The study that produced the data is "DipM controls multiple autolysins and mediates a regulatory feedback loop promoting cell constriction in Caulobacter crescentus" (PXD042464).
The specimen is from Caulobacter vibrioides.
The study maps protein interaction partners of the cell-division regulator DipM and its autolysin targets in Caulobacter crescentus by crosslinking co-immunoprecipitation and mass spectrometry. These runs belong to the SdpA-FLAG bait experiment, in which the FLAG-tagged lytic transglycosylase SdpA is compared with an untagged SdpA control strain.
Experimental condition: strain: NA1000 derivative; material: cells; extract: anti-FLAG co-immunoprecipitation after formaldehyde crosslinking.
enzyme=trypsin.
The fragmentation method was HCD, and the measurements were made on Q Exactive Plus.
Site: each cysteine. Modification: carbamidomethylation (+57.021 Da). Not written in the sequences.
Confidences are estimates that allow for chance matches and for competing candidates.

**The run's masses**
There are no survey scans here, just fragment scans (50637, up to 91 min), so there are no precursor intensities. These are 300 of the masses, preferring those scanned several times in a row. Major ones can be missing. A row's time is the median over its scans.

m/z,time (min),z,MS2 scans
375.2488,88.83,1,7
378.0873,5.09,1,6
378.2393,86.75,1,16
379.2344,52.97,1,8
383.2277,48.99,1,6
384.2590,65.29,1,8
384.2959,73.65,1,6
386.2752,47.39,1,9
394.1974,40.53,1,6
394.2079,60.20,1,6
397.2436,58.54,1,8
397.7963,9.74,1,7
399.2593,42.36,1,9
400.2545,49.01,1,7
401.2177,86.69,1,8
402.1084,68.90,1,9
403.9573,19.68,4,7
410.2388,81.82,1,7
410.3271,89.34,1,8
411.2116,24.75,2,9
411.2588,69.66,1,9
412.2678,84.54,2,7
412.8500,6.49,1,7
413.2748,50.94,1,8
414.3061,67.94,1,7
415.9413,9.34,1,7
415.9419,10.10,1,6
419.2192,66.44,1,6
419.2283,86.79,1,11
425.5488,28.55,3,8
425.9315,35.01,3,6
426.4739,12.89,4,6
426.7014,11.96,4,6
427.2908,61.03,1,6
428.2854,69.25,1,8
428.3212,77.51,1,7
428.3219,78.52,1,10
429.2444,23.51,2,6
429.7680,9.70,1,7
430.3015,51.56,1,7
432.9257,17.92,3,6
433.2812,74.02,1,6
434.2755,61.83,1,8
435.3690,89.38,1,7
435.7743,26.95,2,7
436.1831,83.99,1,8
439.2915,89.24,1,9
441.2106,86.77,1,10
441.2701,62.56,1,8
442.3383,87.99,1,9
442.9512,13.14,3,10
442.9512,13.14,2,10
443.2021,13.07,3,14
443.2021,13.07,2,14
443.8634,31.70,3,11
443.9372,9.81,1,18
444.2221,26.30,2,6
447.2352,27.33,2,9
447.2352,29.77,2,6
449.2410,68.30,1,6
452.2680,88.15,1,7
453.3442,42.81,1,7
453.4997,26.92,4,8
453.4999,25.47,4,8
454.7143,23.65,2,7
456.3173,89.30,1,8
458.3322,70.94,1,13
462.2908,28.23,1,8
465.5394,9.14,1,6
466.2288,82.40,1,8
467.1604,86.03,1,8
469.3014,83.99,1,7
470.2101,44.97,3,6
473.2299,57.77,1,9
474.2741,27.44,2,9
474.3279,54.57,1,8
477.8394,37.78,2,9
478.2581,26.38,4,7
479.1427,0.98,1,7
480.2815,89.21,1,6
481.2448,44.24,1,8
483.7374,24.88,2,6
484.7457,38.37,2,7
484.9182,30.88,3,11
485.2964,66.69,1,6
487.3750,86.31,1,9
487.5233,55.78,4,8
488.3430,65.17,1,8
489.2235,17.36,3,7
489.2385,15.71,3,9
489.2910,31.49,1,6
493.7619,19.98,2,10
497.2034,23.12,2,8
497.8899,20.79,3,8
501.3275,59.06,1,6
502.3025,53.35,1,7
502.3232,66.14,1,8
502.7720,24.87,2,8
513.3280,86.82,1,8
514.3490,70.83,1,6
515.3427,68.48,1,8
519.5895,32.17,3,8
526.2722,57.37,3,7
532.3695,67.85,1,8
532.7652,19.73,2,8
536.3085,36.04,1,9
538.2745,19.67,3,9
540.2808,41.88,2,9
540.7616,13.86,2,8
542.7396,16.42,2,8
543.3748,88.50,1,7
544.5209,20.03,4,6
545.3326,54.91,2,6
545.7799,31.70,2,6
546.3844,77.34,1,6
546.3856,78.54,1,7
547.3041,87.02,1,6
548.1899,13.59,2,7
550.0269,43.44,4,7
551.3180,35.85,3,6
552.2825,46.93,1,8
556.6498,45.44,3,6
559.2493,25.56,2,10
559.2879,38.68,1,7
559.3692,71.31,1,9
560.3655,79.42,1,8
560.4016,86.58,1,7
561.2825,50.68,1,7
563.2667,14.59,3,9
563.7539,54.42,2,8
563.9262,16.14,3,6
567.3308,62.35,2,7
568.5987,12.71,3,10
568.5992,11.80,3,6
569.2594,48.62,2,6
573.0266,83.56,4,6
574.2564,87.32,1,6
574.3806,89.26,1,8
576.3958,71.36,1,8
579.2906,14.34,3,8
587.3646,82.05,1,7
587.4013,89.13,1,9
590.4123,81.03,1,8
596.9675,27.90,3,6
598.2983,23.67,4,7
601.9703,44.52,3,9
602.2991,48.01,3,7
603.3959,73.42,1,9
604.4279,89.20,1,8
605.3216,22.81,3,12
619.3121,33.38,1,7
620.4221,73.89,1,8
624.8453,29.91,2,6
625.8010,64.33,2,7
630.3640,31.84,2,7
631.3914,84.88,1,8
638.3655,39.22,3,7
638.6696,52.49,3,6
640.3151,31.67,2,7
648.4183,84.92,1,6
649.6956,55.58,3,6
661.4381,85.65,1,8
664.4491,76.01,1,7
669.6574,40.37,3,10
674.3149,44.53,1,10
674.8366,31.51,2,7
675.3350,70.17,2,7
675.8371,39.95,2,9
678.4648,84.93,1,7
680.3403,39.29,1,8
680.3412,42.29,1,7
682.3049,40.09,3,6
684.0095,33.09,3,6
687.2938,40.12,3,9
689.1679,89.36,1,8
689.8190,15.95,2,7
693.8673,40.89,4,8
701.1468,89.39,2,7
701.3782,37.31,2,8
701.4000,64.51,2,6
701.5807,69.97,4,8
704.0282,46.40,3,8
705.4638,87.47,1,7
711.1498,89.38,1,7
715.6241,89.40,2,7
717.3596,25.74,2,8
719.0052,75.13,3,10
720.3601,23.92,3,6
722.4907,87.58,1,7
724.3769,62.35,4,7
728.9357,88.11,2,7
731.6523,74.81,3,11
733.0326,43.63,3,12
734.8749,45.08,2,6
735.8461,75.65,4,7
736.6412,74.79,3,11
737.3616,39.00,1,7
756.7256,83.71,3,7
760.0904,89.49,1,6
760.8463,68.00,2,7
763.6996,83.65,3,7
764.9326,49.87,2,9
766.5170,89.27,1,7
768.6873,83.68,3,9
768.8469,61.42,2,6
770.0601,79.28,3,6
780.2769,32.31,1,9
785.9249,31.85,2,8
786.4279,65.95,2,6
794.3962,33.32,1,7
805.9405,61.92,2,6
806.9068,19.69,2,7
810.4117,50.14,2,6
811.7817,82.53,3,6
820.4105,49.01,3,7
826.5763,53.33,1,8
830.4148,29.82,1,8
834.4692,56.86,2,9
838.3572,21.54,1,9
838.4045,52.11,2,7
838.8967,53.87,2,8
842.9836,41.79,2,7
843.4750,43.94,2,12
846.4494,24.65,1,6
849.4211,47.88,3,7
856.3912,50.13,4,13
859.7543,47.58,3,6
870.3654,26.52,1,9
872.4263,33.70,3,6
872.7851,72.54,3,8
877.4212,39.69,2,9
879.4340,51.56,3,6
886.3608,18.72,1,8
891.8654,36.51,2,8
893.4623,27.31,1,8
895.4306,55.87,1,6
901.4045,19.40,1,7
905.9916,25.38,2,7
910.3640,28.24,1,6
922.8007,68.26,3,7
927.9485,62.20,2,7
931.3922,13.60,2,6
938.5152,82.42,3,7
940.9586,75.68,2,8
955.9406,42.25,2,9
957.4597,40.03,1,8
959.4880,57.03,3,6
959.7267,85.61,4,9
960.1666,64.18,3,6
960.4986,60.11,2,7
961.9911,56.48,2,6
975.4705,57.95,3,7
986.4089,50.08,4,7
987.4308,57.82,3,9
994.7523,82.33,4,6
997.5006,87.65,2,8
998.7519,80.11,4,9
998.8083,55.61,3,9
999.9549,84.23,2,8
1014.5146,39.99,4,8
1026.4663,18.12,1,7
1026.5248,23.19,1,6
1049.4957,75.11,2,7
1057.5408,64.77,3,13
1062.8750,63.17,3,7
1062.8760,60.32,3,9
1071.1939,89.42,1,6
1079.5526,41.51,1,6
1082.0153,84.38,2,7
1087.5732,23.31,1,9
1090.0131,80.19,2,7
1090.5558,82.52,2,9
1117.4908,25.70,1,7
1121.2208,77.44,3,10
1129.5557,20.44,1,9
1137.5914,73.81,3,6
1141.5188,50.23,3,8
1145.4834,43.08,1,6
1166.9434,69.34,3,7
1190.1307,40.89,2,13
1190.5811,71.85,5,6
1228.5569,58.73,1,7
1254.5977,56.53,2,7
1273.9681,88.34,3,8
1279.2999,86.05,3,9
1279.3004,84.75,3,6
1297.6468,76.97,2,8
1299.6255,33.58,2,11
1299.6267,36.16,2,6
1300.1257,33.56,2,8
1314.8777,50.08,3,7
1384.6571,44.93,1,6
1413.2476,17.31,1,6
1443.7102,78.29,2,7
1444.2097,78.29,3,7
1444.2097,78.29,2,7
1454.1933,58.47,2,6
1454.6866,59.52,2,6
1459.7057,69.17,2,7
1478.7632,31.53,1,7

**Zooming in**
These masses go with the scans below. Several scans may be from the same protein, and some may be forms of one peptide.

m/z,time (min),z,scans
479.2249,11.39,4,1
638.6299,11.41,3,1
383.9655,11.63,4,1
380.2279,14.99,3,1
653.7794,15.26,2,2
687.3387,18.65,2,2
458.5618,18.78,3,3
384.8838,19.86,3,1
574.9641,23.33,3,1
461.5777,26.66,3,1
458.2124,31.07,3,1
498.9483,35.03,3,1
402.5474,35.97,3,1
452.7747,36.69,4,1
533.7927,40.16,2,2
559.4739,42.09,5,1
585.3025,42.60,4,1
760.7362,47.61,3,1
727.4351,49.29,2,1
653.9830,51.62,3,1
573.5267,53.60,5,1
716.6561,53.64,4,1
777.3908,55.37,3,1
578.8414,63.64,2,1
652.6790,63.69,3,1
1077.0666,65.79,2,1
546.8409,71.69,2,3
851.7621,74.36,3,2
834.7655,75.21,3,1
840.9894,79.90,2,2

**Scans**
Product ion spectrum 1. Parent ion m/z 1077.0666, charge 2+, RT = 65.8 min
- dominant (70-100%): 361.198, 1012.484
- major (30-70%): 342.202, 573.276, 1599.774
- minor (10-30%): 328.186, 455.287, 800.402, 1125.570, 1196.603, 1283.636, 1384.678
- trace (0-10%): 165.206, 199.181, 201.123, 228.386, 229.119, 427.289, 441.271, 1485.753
Ranked matches:
1. LIDLVNTTSALPDNIPDWR: 0.99
What each peak is:
199.181: a2
201.123: int ID-CO
229.119: int ID
328.186: int DLV
342.202: b3
361.198: y2
427.289: a4
441.271: int IDLV
455.287: b4
573.276: y4
800.402: y6
1012.484: y8
1125.570: y9
1196.603: y10
1283.636: y11
1384.678: y12
1599.774: y14

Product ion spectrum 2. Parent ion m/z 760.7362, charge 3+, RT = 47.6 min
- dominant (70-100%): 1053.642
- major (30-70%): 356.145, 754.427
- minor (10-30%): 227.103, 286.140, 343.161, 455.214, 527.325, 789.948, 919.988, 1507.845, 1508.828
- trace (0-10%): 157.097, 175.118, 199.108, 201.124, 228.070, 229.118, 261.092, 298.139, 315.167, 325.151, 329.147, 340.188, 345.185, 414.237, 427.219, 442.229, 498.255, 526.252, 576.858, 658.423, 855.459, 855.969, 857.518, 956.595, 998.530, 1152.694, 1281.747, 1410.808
Ranked matches:
1. GDLGVEMAPEEVPVAQKEILR: 0.99
What each peak is:
157.097: int GV
175.118: y1
199.108: int PE-CO
201.124: int DL-CO
227.103: int PE
229.118: int DL
261.092: int EM
286.140: b3
298.139: int APE
315.167: a4
325.151: b4-H2O
343.161: b4
356.145: int PEE
414.237: a5
442.229: b5
455.214: int PEEV
527.325: y9++
576.858: y10++
658.423: y5
754.427: y13++
789.948: y14++
855.459: y15++
857.518: y7
919.988: y16++
956.595: y8
1053.642: y9
1152.694: y10
1281.747: y11
1410.808: y12
1507.845: y13

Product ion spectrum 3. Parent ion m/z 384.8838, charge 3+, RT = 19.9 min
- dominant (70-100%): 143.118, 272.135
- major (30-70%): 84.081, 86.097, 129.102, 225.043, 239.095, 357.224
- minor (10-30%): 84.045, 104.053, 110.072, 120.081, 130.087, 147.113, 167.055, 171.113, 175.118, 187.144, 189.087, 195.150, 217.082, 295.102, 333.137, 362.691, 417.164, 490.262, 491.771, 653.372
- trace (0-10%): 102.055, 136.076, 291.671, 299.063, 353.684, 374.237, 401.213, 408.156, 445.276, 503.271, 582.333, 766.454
Ranked matches:
1. AVSELAHAVGAK: 0.99
What each peak is:
84.045: immonium E-H2O
84.081: immonium K-NH3
86.097: immonium L/I
102.055: immonium E
110.072: immonium H
129.102: y1-H2O
130.087: y1-NH3
143.118: a2
147.113: y1
171.113: b2
291.671: y6++
374.237: y4
445.276: y5
491.771: y10++
582.333: y6
653.372: y7
766.454: y8

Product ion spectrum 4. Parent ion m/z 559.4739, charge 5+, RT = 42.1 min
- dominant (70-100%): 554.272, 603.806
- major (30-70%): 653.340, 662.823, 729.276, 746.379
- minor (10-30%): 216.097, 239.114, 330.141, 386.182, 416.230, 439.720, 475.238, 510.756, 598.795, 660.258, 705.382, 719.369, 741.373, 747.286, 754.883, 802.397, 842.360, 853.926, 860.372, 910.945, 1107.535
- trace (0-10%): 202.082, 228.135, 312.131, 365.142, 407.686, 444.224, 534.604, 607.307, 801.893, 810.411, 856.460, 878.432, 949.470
Ranked matches:
1. TNLGQAVSNCGNGTRGVWFPRGAAM(+15.99)R: 0.60
2. other: 0.40
What each peak is:
216.097: b2
330.141: int GNGT
554.272: y9++
603.806: y10++
1107.535: y9

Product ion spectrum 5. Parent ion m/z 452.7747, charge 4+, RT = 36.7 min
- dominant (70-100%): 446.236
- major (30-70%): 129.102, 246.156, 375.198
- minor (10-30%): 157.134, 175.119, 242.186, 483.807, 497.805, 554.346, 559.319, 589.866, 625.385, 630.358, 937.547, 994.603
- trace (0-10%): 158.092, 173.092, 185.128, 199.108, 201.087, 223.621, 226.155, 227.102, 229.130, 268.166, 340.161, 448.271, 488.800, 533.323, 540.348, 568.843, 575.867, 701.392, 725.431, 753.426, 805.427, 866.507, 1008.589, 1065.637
Ranked matches:
1. LKTVERPAVIAAIAEAR: 0.99
What each peak is:
157.134: int IA-CO
158.092: y1-NH3
173.092: int AE-CO
175.119: y1
185.128: int IA
201.087: int AE
223.621: y4++
229.130: y2-NH3
242.186: b2
246.156: y2
268.166: int PAV
375.198: y3
446.236: y4
448.271: b8++
488.800: b9-H2O++
497.805: b9++
554.346: b10++
559.319: y5
589.866: b11++
625.385: b12++
630.358: y6
701.392: y7
994.603: b9

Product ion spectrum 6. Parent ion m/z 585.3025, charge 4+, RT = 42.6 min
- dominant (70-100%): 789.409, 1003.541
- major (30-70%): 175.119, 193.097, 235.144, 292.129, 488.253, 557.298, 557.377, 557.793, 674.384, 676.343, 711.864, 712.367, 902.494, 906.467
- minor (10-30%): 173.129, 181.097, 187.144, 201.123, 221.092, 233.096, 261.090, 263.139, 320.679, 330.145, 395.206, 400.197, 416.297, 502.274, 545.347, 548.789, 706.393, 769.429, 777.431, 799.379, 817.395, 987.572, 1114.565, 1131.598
Ranked matches:
1. MEKVPMTVAGYQTLDEELKR: 0.99
What each peak is:
173.129: int TV-CO
175.119: y1
193.097: int GY-CO
201.123: int TV
221.092: int GY
233.096: a2
261.090: b2
292.129: int YQ
330.145: int PMT
395.206: y6++
400.197: b7-H2O++
416.297: y3
488.253: b4
502.274: y8++
557.298: y9-H2O++
557.793: y9-NH3++
674.384: y5
676.343: y11++
711.864: y12++
712.367: y12++ M+1
789.409: y6
799.379: b7-H2O
817.395: b7
902.494: y7
1003.541: y8
1114.565: y9-NH3
1131.598: y9

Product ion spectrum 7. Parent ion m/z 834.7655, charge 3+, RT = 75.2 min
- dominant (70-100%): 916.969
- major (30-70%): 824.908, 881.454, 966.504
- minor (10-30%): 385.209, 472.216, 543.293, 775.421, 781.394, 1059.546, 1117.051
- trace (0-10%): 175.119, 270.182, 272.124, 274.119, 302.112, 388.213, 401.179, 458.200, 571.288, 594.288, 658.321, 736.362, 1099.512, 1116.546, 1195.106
Ranked matches:
1. LGVDWVALSFVQAPEDMAELRR: 0.99
What each peak is:
175.119: y1
270.182: b3
272.124: int GVD
274.119: int DW-CO
302.112: int DW
385.209: b4
388.213: y6++
401.179: int VDW
458.200: int GVDW
472.216: int DWVA
543.293: a5
571.288: b5
594.288: y10++
658.321: y11++
775.421: y6
781.394: y13++
824.908: y14++
881.454: y15++
916.969: y16++
966.504: y17++
1059.546: y18++
1099.512: y9-NH3
1116.546: y9
1117.051: y19++
1195.106: y21++

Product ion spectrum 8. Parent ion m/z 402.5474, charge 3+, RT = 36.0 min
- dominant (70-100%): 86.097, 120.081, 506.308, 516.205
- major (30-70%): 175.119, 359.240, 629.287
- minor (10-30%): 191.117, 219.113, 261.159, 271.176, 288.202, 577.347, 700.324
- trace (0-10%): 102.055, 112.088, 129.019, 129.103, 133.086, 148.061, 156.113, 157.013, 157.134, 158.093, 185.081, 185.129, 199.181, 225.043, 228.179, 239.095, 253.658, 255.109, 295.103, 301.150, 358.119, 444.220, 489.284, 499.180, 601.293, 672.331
Ranked matches:
1. DREDLAFALR: 0.99
What each peak is:
86.097: immonium L/I
102.055: immonium E
112.088: immonium R-NH3
120.081: immonium F
157.134: int LA-CO
158.093: y1-NH3
175.119: y1
185.129: int LA
191.117: int AF-CO
219.113: int AF
253.658: y4++
255.109: b2-NH3
271.176: y2-NH3
288.202: y2
359.240: y3
489.284: y4-NH3
499.180: b4-NH3
506.308: y4
516.205: b4
577.347: y5
601.293: a5
629.287: b5
672.331: a6
700.324: b6

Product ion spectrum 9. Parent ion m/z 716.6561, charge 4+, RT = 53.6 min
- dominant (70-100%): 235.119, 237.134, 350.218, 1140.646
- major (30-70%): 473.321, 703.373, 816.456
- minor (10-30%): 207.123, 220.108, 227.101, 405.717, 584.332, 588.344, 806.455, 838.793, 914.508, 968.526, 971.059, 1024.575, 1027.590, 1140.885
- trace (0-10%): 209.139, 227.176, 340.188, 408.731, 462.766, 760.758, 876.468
Ranked matches:
1. VHLPHPEILTAMRPGATLLLDDGKLR: 0.90
What each peak is:
207.123: int PH-CO
209.139: a2
227.101: int PE
227.176: int IL
235.119: int PH
237.134: b2
340.188: int PEI
350.218: b3
405.717: b7++
408.731: y7++
473.321: y4
584.332: b5
588.344: y5
703.373: y6
760.758: y21+++
806.455: y22+++
816.456: y7
838.793: y23+++
914.508: y17++
971.059: y18++
1024.575: b19++
1027.590: y19++
1140.646: y21++

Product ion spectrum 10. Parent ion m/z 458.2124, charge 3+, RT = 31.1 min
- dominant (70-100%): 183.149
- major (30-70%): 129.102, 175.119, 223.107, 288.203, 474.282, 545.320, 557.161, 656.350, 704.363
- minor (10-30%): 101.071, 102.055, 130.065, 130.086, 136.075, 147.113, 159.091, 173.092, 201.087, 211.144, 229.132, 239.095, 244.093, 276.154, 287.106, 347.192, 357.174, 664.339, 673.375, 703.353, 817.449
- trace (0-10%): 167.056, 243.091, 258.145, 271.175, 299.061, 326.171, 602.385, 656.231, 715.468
Ranked matches: none found

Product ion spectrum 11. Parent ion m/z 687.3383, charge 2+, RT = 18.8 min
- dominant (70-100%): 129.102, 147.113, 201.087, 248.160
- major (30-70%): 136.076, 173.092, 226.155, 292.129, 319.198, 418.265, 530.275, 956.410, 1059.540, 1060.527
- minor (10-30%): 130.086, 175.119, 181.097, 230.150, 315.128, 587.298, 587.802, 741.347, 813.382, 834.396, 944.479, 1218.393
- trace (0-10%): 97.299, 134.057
Ranked matches:
1. AENPKDWDVATK: 0.99
What each peak is:
129.102: y1-H2O
130.086: y1-NH3
147.113: y1
173.092: a2
201.087: b2
226.155: int PK
230.150: y2-H2O
248.160: y2
315.128: b3
319.198: y3
418.265: y4
530.275: y9++
587.298: y10++
587.802: y10++ M+1
834.396: y7
944.479: y8-H2O
956.410: b8
1059.540: y9

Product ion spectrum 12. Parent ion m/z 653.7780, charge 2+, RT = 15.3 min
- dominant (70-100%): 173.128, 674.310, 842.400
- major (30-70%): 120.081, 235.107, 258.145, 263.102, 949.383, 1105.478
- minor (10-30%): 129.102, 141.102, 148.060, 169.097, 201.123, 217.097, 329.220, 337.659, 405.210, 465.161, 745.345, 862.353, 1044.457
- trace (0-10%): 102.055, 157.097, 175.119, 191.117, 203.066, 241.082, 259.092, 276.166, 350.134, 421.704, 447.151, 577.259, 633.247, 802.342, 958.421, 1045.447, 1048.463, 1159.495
Ranked matches:
1. FDSDPAPGDETR: 0.90
What each peak is:
102.055: immonium E
120.081: immonium F
141.102: int PA-CO
169.097: int PA
175.119: y1
203.066: int DS
235.107: a2
263.102: b2
276.166: y2
337.659: y6++
350.134: b3
405.210: y3
421.704: y8++
447.151: b4-H2O
465.161: b4
577.259: y5
633.247: b6
674.310: y6
745.345: y7
842.400: y8
1044.457: y10
1159.495: y11

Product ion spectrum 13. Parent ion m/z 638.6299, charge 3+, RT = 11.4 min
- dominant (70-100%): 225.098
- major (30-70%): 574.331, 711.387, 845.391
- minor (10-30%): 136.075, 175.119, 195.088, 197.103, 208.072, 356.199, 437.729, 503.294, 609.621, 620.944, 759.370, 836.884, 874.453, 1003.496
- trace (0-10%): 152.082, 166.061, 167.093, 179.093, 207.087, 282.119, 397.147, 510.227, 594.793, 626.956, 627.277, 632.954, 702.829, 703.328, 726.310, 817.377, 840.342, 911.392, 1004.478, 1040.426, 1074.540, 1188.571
Ranked matches:
1. SHGDLSENAEYHAAKER: 0.99
What each peak is:
136.075: immonium Y
167.093: int HG-CO
175.119: y1
195.088: int HG
197.103: a2
207.087: b2-H2O
225.098: b2
282.119: b3
356.199: y6++
397.147: b4
437.729: y7++
503.294: y4
510.227: b5
574.331: y5
594.793: y10++
609.621: y16+++
632.954: precursor-NH3+++
702.829: y12++
703.328: y12++ M+1
711.387: y6
726.310: b7
759.370: y13++
836.884: y15-NH3++
840.342: b8
845.391: y15++
874.453: y7
911.392: b9
1003.496: y8
1040.426: b10
1074.540: y9
1188.571: y10

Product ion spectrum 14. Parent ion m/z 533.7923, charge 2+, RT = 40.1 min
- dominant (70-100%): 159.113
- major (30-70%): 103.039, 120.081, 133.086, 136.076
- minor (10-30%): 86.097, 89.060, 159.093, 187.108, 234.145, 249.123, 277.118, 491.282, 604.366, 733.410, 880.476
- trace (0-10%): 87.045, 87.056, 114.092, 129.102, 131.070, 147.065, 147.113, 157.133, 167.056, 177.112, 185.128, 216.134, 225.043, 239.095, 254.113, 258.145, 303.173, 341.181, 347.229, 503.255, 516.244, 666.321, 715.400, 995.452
Ranked matches:
1. SVFEIGSISK: 0.99
What each peak is:
86.097: immonium L/I
120.081: immonium F
129.102: y1-H2O
147.113: y1
159.113: a2
187.108: b2
216.134: y2-H2O
234.145: y2
249.123: int FE-CO
258.145: int IGS
277.118: int FE
347.229: y3
491.282: y5
604.366: y6
715.400: y7-H2O
733.410: y7
880.476: y8

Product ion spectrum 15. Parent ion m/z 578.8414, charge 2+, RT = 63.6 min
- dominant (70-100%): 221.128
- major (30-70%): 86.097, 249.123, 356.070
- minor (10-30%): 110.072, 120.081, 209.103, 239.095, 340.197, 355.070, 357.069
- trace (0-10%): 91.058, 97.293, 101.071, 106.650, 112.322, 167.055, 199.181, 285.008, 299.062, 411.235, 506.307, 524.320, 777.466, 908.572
Ranked matches:
1. TFTGLLLAHAI: 0.80
2. other: 0.20
What each peak is:
86.097: immonium L/I
110.072: immonium H
120.081: immonium F
209.103: int AH
221.128: a2
249.123: b2
340.197: y3
411.235: y4
524.320: y5

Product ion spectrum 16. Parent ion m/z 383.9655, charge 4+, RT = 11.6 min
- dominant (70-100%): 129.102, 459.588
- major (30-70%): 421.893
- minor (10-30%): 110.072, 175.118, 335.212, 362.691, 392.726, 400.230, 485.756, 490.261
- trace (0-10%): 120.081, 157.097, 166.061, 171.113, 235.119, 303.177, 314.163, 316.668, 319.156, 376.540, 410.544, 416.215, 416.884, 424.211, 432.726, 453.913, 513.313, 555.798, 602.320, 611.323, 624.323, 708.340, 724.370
Ranked matches:
1. GVIHRGEDRIPAGR: 0.99
What each peak is:
110.072: immonium H
129.102: a2
157.097: b2
175.118: y1
303.177: y3
335.212: y6++
392.726: y7++
400.230: y4
421.893: y11+++
424.211: b8-NH3++
459.588: y12+++
485.756: y9++
513.313: y5

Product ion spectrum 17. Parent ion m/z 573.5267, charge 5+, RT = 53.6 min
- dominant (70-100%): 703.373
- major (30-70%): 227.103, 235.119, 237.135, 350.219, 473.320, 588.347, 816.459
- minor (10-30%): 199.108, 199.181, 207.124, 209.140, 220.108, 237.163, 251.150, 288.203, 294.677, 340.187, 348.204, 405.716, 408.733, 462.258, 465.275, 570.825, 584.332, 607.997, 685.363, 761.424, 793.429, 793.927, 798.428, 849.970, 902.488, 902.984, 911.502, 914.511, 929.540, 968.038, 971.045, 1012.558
Same neutral mass as scan 9, at another charge and at about the same time. Recurring here: that scan's b7++, y4, y5, y6, y7, y7++, y17++ and y18++.
Ranked matches:
1. VHLPHPEILTAMRPGATLLLDDGKLR: 0.99
What each peak is:
199.108: int PE-CO
207.124: int PH-CO
209.140: a2
227.103: int PE
235.119: int PH
237.135: b2
237.163: y4++
251.150: int HL
288.203: y2
294.677: y5++
340.187: int PEI
348.204: int HLP
350.219: b3
405.716: b7++
408.733: y7++
462.258: b8++
465.275: y8++
473.320: y4
584.332: b5
588.347: y5
607.997: b17+++
685.363: y6-H2O
703.373: y6
816.459: y7
902.488: b17-H2O++
902.984: b17-NH3++
911.502: b17++
914.511: y17++
929.540: y8
968.038: b18++
971.045: y18++

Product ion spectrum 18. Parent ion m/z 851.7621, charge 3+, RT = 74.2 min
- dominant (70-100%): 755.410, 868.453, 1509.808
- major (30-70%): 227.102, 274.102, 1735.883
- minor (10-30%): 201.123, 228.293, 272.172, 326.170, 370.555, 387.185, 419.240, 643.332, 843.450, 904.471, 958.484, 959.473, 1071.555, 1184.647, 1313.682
Ranked matches:
1. TVSGELCAPEPVELIDSLSHFPR: 0.99
What each peak is:
201.123: b2
227.102: int PE
272.172: y2
274.102: int SGE
326.170: int EPV
387.185: int SGEL
419.240: y3
643.332: y5
755.410: y13++
843.450: y7
868.453: y15++
958.484: y8
1071.555: y9
1184.647: y10
1313.682: y11
1509.808: y13
1735.883: y15

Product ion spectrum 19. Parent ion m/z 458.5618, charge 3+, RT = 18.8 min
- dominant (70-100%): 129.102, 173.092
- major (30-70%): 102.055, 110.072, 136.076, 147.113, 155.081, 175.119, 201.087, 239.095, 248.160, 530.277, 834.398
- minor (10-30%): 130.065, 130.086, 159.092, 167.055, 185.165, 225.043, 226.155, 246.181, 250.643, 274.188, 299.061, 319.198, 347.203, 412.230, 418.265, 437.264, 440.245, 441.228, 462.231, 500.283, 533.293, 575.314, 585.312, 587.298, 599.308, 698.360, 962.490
Same neutral mass as scan 11, in a different charge state and at about the same time. The peaks in common include that scan's b2, y1, y2, y3, y4, y7, y9++ and y10++.
Ranked matches:
1. AENPKDWDVATK: 0.99
What each peak is:
102.055: immonium E
129.102: y1-H2O
130.086: y1-NH3
147.113: y1
159.092: immonium W
173.092: a2
201.087: b2
248.160: y2
319.198: y3
418.265: y4
530.277: y9++
533.293: y5
587.298: y10++
834.398: y7
962.490: y8

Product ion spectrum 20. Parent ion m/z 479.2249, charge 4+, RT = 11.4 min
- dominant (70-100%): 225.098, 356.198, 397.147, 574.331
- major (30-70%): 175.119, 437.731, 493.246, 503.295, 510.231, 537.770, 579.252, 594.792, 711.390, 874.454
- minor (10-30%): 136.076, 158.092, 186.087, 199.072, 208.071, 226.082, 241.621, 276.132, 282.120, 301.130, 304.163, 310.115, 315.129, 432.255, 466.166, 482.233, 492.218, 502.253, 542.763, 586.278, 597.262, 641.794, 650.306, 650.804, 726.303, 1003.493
The same neutral mass as scan 13, at another charge and at about the same time. Shared peaks include scan 13's y4, y5, y6, y6++, y7, y7++, y8 and y10++.
Ranked matches:
1. SHGDLSENAEYHAAKER: 0.99
What each peak is:
136.076: immonium Y
158.092: y1-NH3
175.119: y1
186.087: int NA
225.098: b2
282.120: b3
301.130: int YH
304.163: y2
310.115: int HGD
315.129: int ENA
356.198: y6++
397.147: b4
432.255: y3
437.731: y7++
482.233: a5
492.218: b5-H2O
493.246: y8-H2O++
502.253: y8++
503.295: y4
510.231: b5
537.770: y9++
574.331: y5
579.252: b6-H2O
586.278: y10-NH3++
594.792: y10++
597.262: b6
650.306: y11-H2O++
650.804: y11-NH3++
711.390: y6
726.303: b7
874.454: y7
1003.493: y8

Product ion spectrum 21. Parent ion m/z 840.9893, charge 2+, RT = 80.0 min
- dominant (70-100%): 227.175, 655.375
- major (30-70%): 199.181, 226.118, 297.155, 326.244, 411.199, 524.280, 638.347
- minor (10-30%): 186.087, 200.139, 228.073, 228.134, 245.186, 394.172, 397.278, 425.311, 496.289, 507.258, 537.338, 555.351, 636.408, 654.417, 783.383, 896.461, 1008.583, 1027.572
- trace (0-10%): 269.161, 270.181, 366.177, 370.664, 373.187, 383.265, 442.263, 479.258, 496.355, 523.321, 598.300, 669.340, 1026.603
Ranked matches:
1. LLVVAGTPFGAPGAANLL: 0.90
What each peak is:
186.087: int AN
199.181: a2
200.139: int NL-CO
226.118: int GAP
227.175: b2
228.134: int NL
245.186: y2
270.181: int VVA
297.155: int APGA
326.244: b3
373.187: int PFGA
383.265: int LVVA
411.199: int PGAAN
425.311: b4
496.355: b5
524.280: int PGAANL
636.408: b7-H2O
638.347: y7-NH3
654.417: b7
655.375: y7
1008.583: b11-H2O
1026.603: b11

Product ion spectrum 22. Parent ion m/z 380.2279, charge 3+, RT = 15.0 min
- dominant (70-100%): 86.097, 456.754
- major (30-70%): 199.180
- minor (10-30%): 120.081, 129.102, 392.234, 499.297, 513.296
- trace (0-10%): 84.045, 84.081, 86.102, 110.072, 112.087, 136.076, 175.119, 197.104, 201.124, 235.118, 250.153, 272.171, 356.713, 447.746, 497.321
Ranked matches:
1. LIEAGRPVAGR: 0.99
What each peak is:
84.045: immonium E-H2O
86.097: immonium L/I
112.087: immonium R-NH3
175.119: y1
199.180: a2
250.153: y5++
356.713: y7++
392.234: y8++
447.746: y9-H2O++
456.754: y9++
499.297: y5
513.296: y10++

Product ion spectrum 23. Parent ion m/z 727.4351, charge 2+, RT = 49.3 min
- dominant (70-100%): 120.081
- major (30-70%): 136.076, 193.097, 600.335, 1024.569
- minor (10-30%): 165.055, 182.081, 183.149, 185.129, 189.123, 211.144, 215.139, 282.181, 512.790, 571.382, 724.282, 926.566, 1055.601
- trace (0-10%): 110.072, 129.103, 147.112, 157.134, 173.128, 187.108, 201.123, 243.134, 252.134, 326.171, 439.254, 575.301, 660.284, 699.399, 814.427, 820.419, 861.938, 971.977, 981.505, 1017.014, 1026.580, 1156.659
Ranked matches:
1. IALTEGAQVPLTLK: 0.90
What each peak is:
129.103: y1-H2O
147.112: y1
157.134: a2
185.129: b2
571.382: y5
926.566: y9
1055.601: y10
1156.659: y11

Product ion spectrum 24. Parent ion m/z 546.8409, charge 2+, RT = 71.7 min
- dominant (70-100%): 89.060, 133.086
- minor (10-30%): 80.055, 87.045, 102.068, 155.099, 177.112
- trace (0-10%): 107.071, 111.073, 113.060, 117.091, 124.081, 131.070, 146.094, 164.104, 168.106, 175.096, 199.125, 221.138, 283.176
Ranked matches: unidentified

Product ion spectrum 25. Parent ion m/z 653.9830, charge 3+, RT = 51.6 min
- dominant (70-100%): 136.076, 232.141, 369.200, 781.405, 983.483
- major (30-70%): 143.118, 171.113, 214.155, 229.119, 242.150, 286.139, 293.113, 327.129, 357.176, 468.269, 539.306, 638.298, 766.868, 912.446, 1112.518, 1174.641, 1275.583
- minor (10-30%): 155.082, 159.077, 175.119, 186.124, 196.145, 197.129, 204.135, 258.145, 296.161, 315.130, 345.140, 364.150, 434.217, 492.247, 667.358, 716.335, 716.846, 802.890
Ranked matches:
1. AGLDATGVYEAMNQAVHGR: 0.99
What each peak is:
136.076: immonium Y
143.118: int GL-CO
159.077: int TG
171.113: int GL
175.119: y1
214.155: a3
229.119: int LD
232.141: y2
242.150: b3
258.145: int TGV
286.139: int GLD
293.113: int YE
345.140: int DATG
357.176: b4
364.150: int YEA
369.200: y3
468.269: y4
492.247: y9++
539.306: y5
638.298: y11++
667.358: y6
716.335: y13++
766.868: y14++
781.405: y7
912.446: y8
983.483: y9
1112.518: y10
1275.583: y11

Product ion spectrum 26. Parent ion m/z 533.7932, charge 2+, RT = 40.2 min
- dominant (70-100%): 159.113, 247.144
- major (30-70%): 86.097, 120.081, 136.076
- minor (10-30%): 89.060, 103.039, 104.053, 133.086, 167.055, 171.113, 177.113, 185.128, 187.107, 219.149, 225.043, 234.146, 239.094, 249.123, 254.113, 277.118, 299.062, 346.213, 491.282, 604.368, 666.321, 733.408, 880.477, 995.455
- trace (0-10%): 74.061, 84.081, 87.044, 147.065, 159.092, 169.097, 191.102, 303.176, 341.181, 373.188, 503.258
Same precursor as scan 14 and at about the same time. Shared peaks include scan 14's b2, y2, y5, y6, y7 and y8.
Ranked matches:
1. SVFEIGSISK: 0.99
What each peak is:
84.081: immonium K-NH3
86.097: immonium L/I
120.081: immonium F
159.113: a2
169.097: b2-H2O
187.107: b2
234.146: y2
491.282: y5
604.368: y6
733.408: y7
880.477: y8

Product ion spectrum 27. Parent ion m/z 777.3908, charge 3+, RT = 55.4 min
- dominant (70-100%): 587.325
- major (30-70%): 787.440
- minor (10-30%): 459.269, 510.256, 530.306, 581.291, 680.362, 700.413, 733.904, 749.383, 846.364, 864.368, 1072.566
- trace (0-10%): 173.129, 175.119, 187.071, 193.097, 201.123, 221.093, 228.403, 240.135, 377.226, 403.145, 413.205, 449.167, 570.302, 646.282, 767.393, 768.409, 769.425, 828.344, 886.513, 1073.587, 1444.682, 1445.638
Ranked matches:
1. GYDGTGLEAPPSIDAVSLGAGNLR: 0.90
What each peak is:
173.129: int SI-CO
175.119: y1
187.071: int DA
193.097: a2
201.123: int SI
221.093: b2
413.205: int PSID
459.269: y4
510.256: int PPSID
530.306: y5
570.302: y6-NH3
581.291: int PPSIDA
587.325: y6
646.282: b7-H2O
700.413: y7
733.904: y15++
769.425: y16++
787.440: y8
846.364: b9-H2O
864.368: b9
886.513: y9
1072.566: y11
1444.682: b15

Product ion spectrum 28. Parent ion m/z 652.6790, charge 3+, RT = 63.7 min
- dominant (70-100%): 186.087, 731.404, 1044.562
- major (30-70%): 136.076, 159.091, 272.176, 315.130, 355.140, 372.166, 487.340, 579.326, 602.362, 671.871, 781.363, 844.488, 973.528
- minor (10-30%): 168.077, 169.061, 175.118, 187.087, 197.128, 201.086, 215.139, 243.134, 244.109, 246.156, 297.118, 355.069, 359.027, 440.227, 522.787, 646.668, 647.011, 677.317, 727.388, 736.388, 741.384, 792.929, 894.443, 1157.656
Ranked matches:
1. QGWIEGQIAEIEDKIAR: 0.99
What each peak is:
159.091: immonium W
168.077: b2-H2O
169.061: b2-NH3
175.118: y1
186.087: b2
201.086: int AE
215.139: int IE-CO
243.134: int IE
244.109: int GW
246.156: y2
297.118: int EGQ-H2O
315.130: int EGQ
355.140: b3-NH3
372.166: b3
487.340: y4
522.787: y9++
579.326: y10++
602.362: y5
646.668: precursor-H2O+++
671.871: y12++
727.388: y13-H2O++
731.404: y6
736.388: y13++
781.363: b7-H2O
792.929: y14++
844.488: y7
894.443: b8-H2O
973.528: y8
1044.562: y9
1157.656: y10

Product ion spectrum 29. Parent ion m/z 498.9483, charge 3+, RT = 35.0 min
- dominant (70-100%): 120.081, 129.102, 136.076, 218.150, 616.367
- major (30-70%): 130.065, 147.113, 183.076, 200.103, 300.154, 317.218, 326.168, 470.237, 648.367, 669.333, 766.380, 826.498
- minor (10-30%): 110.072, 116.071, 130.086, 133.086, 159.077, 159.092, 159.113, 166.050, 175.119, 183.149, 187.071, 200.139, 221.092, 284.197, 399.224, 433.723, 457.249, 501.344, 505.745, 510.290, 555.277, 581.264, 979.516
Ranked matches:
1. AQTRPDPIDALVAK: 0.99
What each peak is:
129.102: y1-H2O
130.086: y1-NH3
147.113: y1
159.077: int DA-CO
159.113: y3++
183.076: b2-NH3
187.071: int DA
200.103: b2
200.139: y2-H2O
218.150: y2
284.197: int ALV
300.154: int IDA
317.218: y3
326.168: b6-H2O++
399.224: int DALV
457.249: b4
470.237: int TRPD
501.344: y5
510.290: int PIDAL
616.367: y6
648.367: y12++
669.333: b6
766.380: b7
826.498: y8

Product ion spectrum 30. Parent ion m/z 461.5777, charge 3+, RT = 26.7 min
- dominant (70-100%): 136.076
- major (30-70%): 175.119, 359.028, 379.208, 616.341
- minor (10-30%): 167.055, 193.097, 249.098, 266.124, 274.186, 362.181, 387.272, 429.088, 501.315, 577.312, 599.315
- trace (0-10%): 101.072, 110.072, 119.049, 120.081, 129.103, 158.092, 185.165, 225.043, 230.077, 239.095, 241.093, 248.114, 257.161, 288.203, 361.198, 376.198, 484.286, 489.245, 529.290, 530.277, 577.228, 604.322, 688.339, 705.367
Ranked matches:
1. QHLPAGYDNLVR: 0.99
What each peak is:
101.072: a1
110.072: immonium H
136.076: immonium Y
158.092: y1-NH3
175.119: y1
230.077: int DN
248.114: b2-H2O
249.098: b2-NH3
257.161: y2-NH3
266.124: b2
274.186: y2
361.198: b3-H2O
362.181: b3-NH3
379.208: b3
387.272: y3
484.286: y4-NH3
501.315: y4
529.290: b5-H2O
530.277: b5-NH3
599.315: y5-NH3
604.322: b6
616.341: y5

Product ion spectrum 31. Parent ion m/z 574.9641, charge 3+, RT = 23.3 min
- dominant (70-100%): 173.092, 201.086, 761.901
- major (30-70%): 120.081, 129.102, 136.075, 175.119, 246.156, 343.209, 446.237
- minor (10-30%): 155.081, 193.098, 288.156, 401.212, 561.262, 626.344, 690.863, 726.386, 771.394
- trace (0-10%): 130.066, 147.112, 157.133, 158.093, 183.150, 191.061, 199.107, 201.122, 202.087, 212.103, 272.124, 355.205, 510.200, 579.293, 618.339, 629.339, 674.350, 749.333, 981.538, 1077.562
Ranked matches:
1. AEAAENRPLPIDAEAR: 0.99
What each peak is:
158.093: y1-NH3
173.092: a2
175.119: y1
201.086: b2
246.156: y2
272.124: b3
446.237: y4
561.262: y5
626.344: y11++
674.350: y6
690.863: y12++
726.386: y13++
761.901: y14++
771.394: y7
981.538: y9

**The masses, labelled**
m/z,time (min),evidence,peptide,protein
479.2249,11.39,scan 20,SHGDLSENAEYHAAKER,greA
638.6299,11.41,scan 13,SHGDLSENAEYHAAKER,greA
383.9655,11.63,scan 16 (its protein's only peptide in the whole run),GVIHRGEDRIPAGR,mnmG (rests on one peptide)
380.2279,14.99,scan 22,LIEAGRPVAGR,Beta-lactamase (A0A0H3C672)
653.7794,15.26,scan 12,FDSDPAPGDETR,Pyruvate kinase (A0A0H3C915)
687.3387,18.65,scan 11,AENPKDWDVATK,metZ
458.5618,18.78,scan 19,AENPKDWDVATK,metZ
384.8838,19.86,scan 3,AVSELAHAVGAK,metZ
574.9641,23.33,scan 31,AEAAENRPLPIDAEAR,Replication-associated recombination protein A (A0A0H3C719)
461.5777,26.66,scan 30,QHLPAGYDNLVR,Beta-lactamase (A0A0H3C672)
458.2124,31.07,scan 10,unassigned,-
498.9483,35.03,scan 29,AQTRPDPIDALVAK,Beta-lactamase (A0A0H3C672)
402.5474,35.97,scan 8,DREDLAFALR,Pyruvate kinase (A0A0H3C915)
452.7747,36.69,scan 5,LKTVERPAVIAAIAEAR,greA
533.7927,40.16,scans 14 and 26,SVFEIGSISK,Beta-lactamase (A0A0H3C672)
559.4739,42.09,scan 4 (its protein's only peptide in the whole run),TNLGQAVSNCGNGTRGVWFPRGAAM(+15.99)R (uncertain),"TonB-dependent receptor (A0A0H3CBQ7), if the peptide is right (rests on one peptide)"
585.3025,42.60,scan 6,MEKVPMTVAGYQTLDEELKR,greA
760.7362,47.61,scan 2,GDLGVEMAPEEVPVAQKEILR,Pyruvate kinase (A0A0H3C915)
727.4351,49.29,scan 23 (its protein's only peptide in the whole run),IALTEGAQVPLTLK,Copper(I)-binding protein (A0A0H3CFF5) (rests on one peptide)
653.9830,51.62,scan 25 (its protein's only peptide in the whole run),AGLDATGVYEAMNQAVHGR,hisH (rests on one peptide)
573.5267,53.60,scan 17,VHLPHPEILTAMRPGATLLLDDGKLR,Pyruvate kinase (A0A0H3C915)
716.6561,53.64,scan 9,VHLPHPEILTAMRPGATLLLDDGKLR,Pyruvate kinase (A0A0H3C915)
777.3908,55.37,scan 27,GYDGTGLEAPPSIDAVSLGAGNLR,Beta-lactamase (A0A0H3C672)
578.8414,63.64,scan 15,TFTGLLLAHAI (uncertain),"Beta-lactamase (A0A0H3C672), if the peptide is right"
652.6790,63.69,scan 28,QGWIEGQIAEIEDKIAR,greA
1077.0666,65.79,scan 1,LIDLVNTTSALPDNIPDWR,Beta-lactamase (A0A0H3C672)
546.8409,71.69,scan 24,unassigned,-
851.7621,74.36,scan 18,TVSGELCAPEPVELIDSLSHFPR,Uncharacterized protein (A0A0H3C6K5)
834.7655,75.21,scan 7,LGVDWVALSFVQAPEDMAELRR,Pyruvate kinase (A0A0H3C915)
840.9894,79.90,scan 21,LLVVAGTPFGAPGAANLL,Pyruvate kinase (A0A0H3C915)

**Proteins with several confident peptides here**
- Scans 1, 14, 22, 26, 27, 29 and 30: 6 peptides of Beta-lactamase (CCNA_00611, A0A0H3C672). These scans cover residues 31-44, 83-92, 116-127, 134-152, 247-270 and 420-430 of its 490 residues. Scan 15 may belong here too.
- Scans 2, 7, 8, 9, 12, 17 and 21: 6 peptides of Pyruvate kinase (CCNA_02130, A0A0H3C915). These scans cover residues 95-132, 175-206, 242-262 and 447-464 of its 476 residues.
- Scans 3, 11 and 19: 2 peptides of O-succinylhomoserine sulfhydrylase (metZ, A0A0H3C9I9). These scans cover residues 2-13 and 170-181 of its 394 residues.
- Scans 5, 6, 13, 20 and 28: 4 peptides of Transcription elongation factor GreA (greA, B8H1V7). These scans cover residues 1-71 of its 157 residues.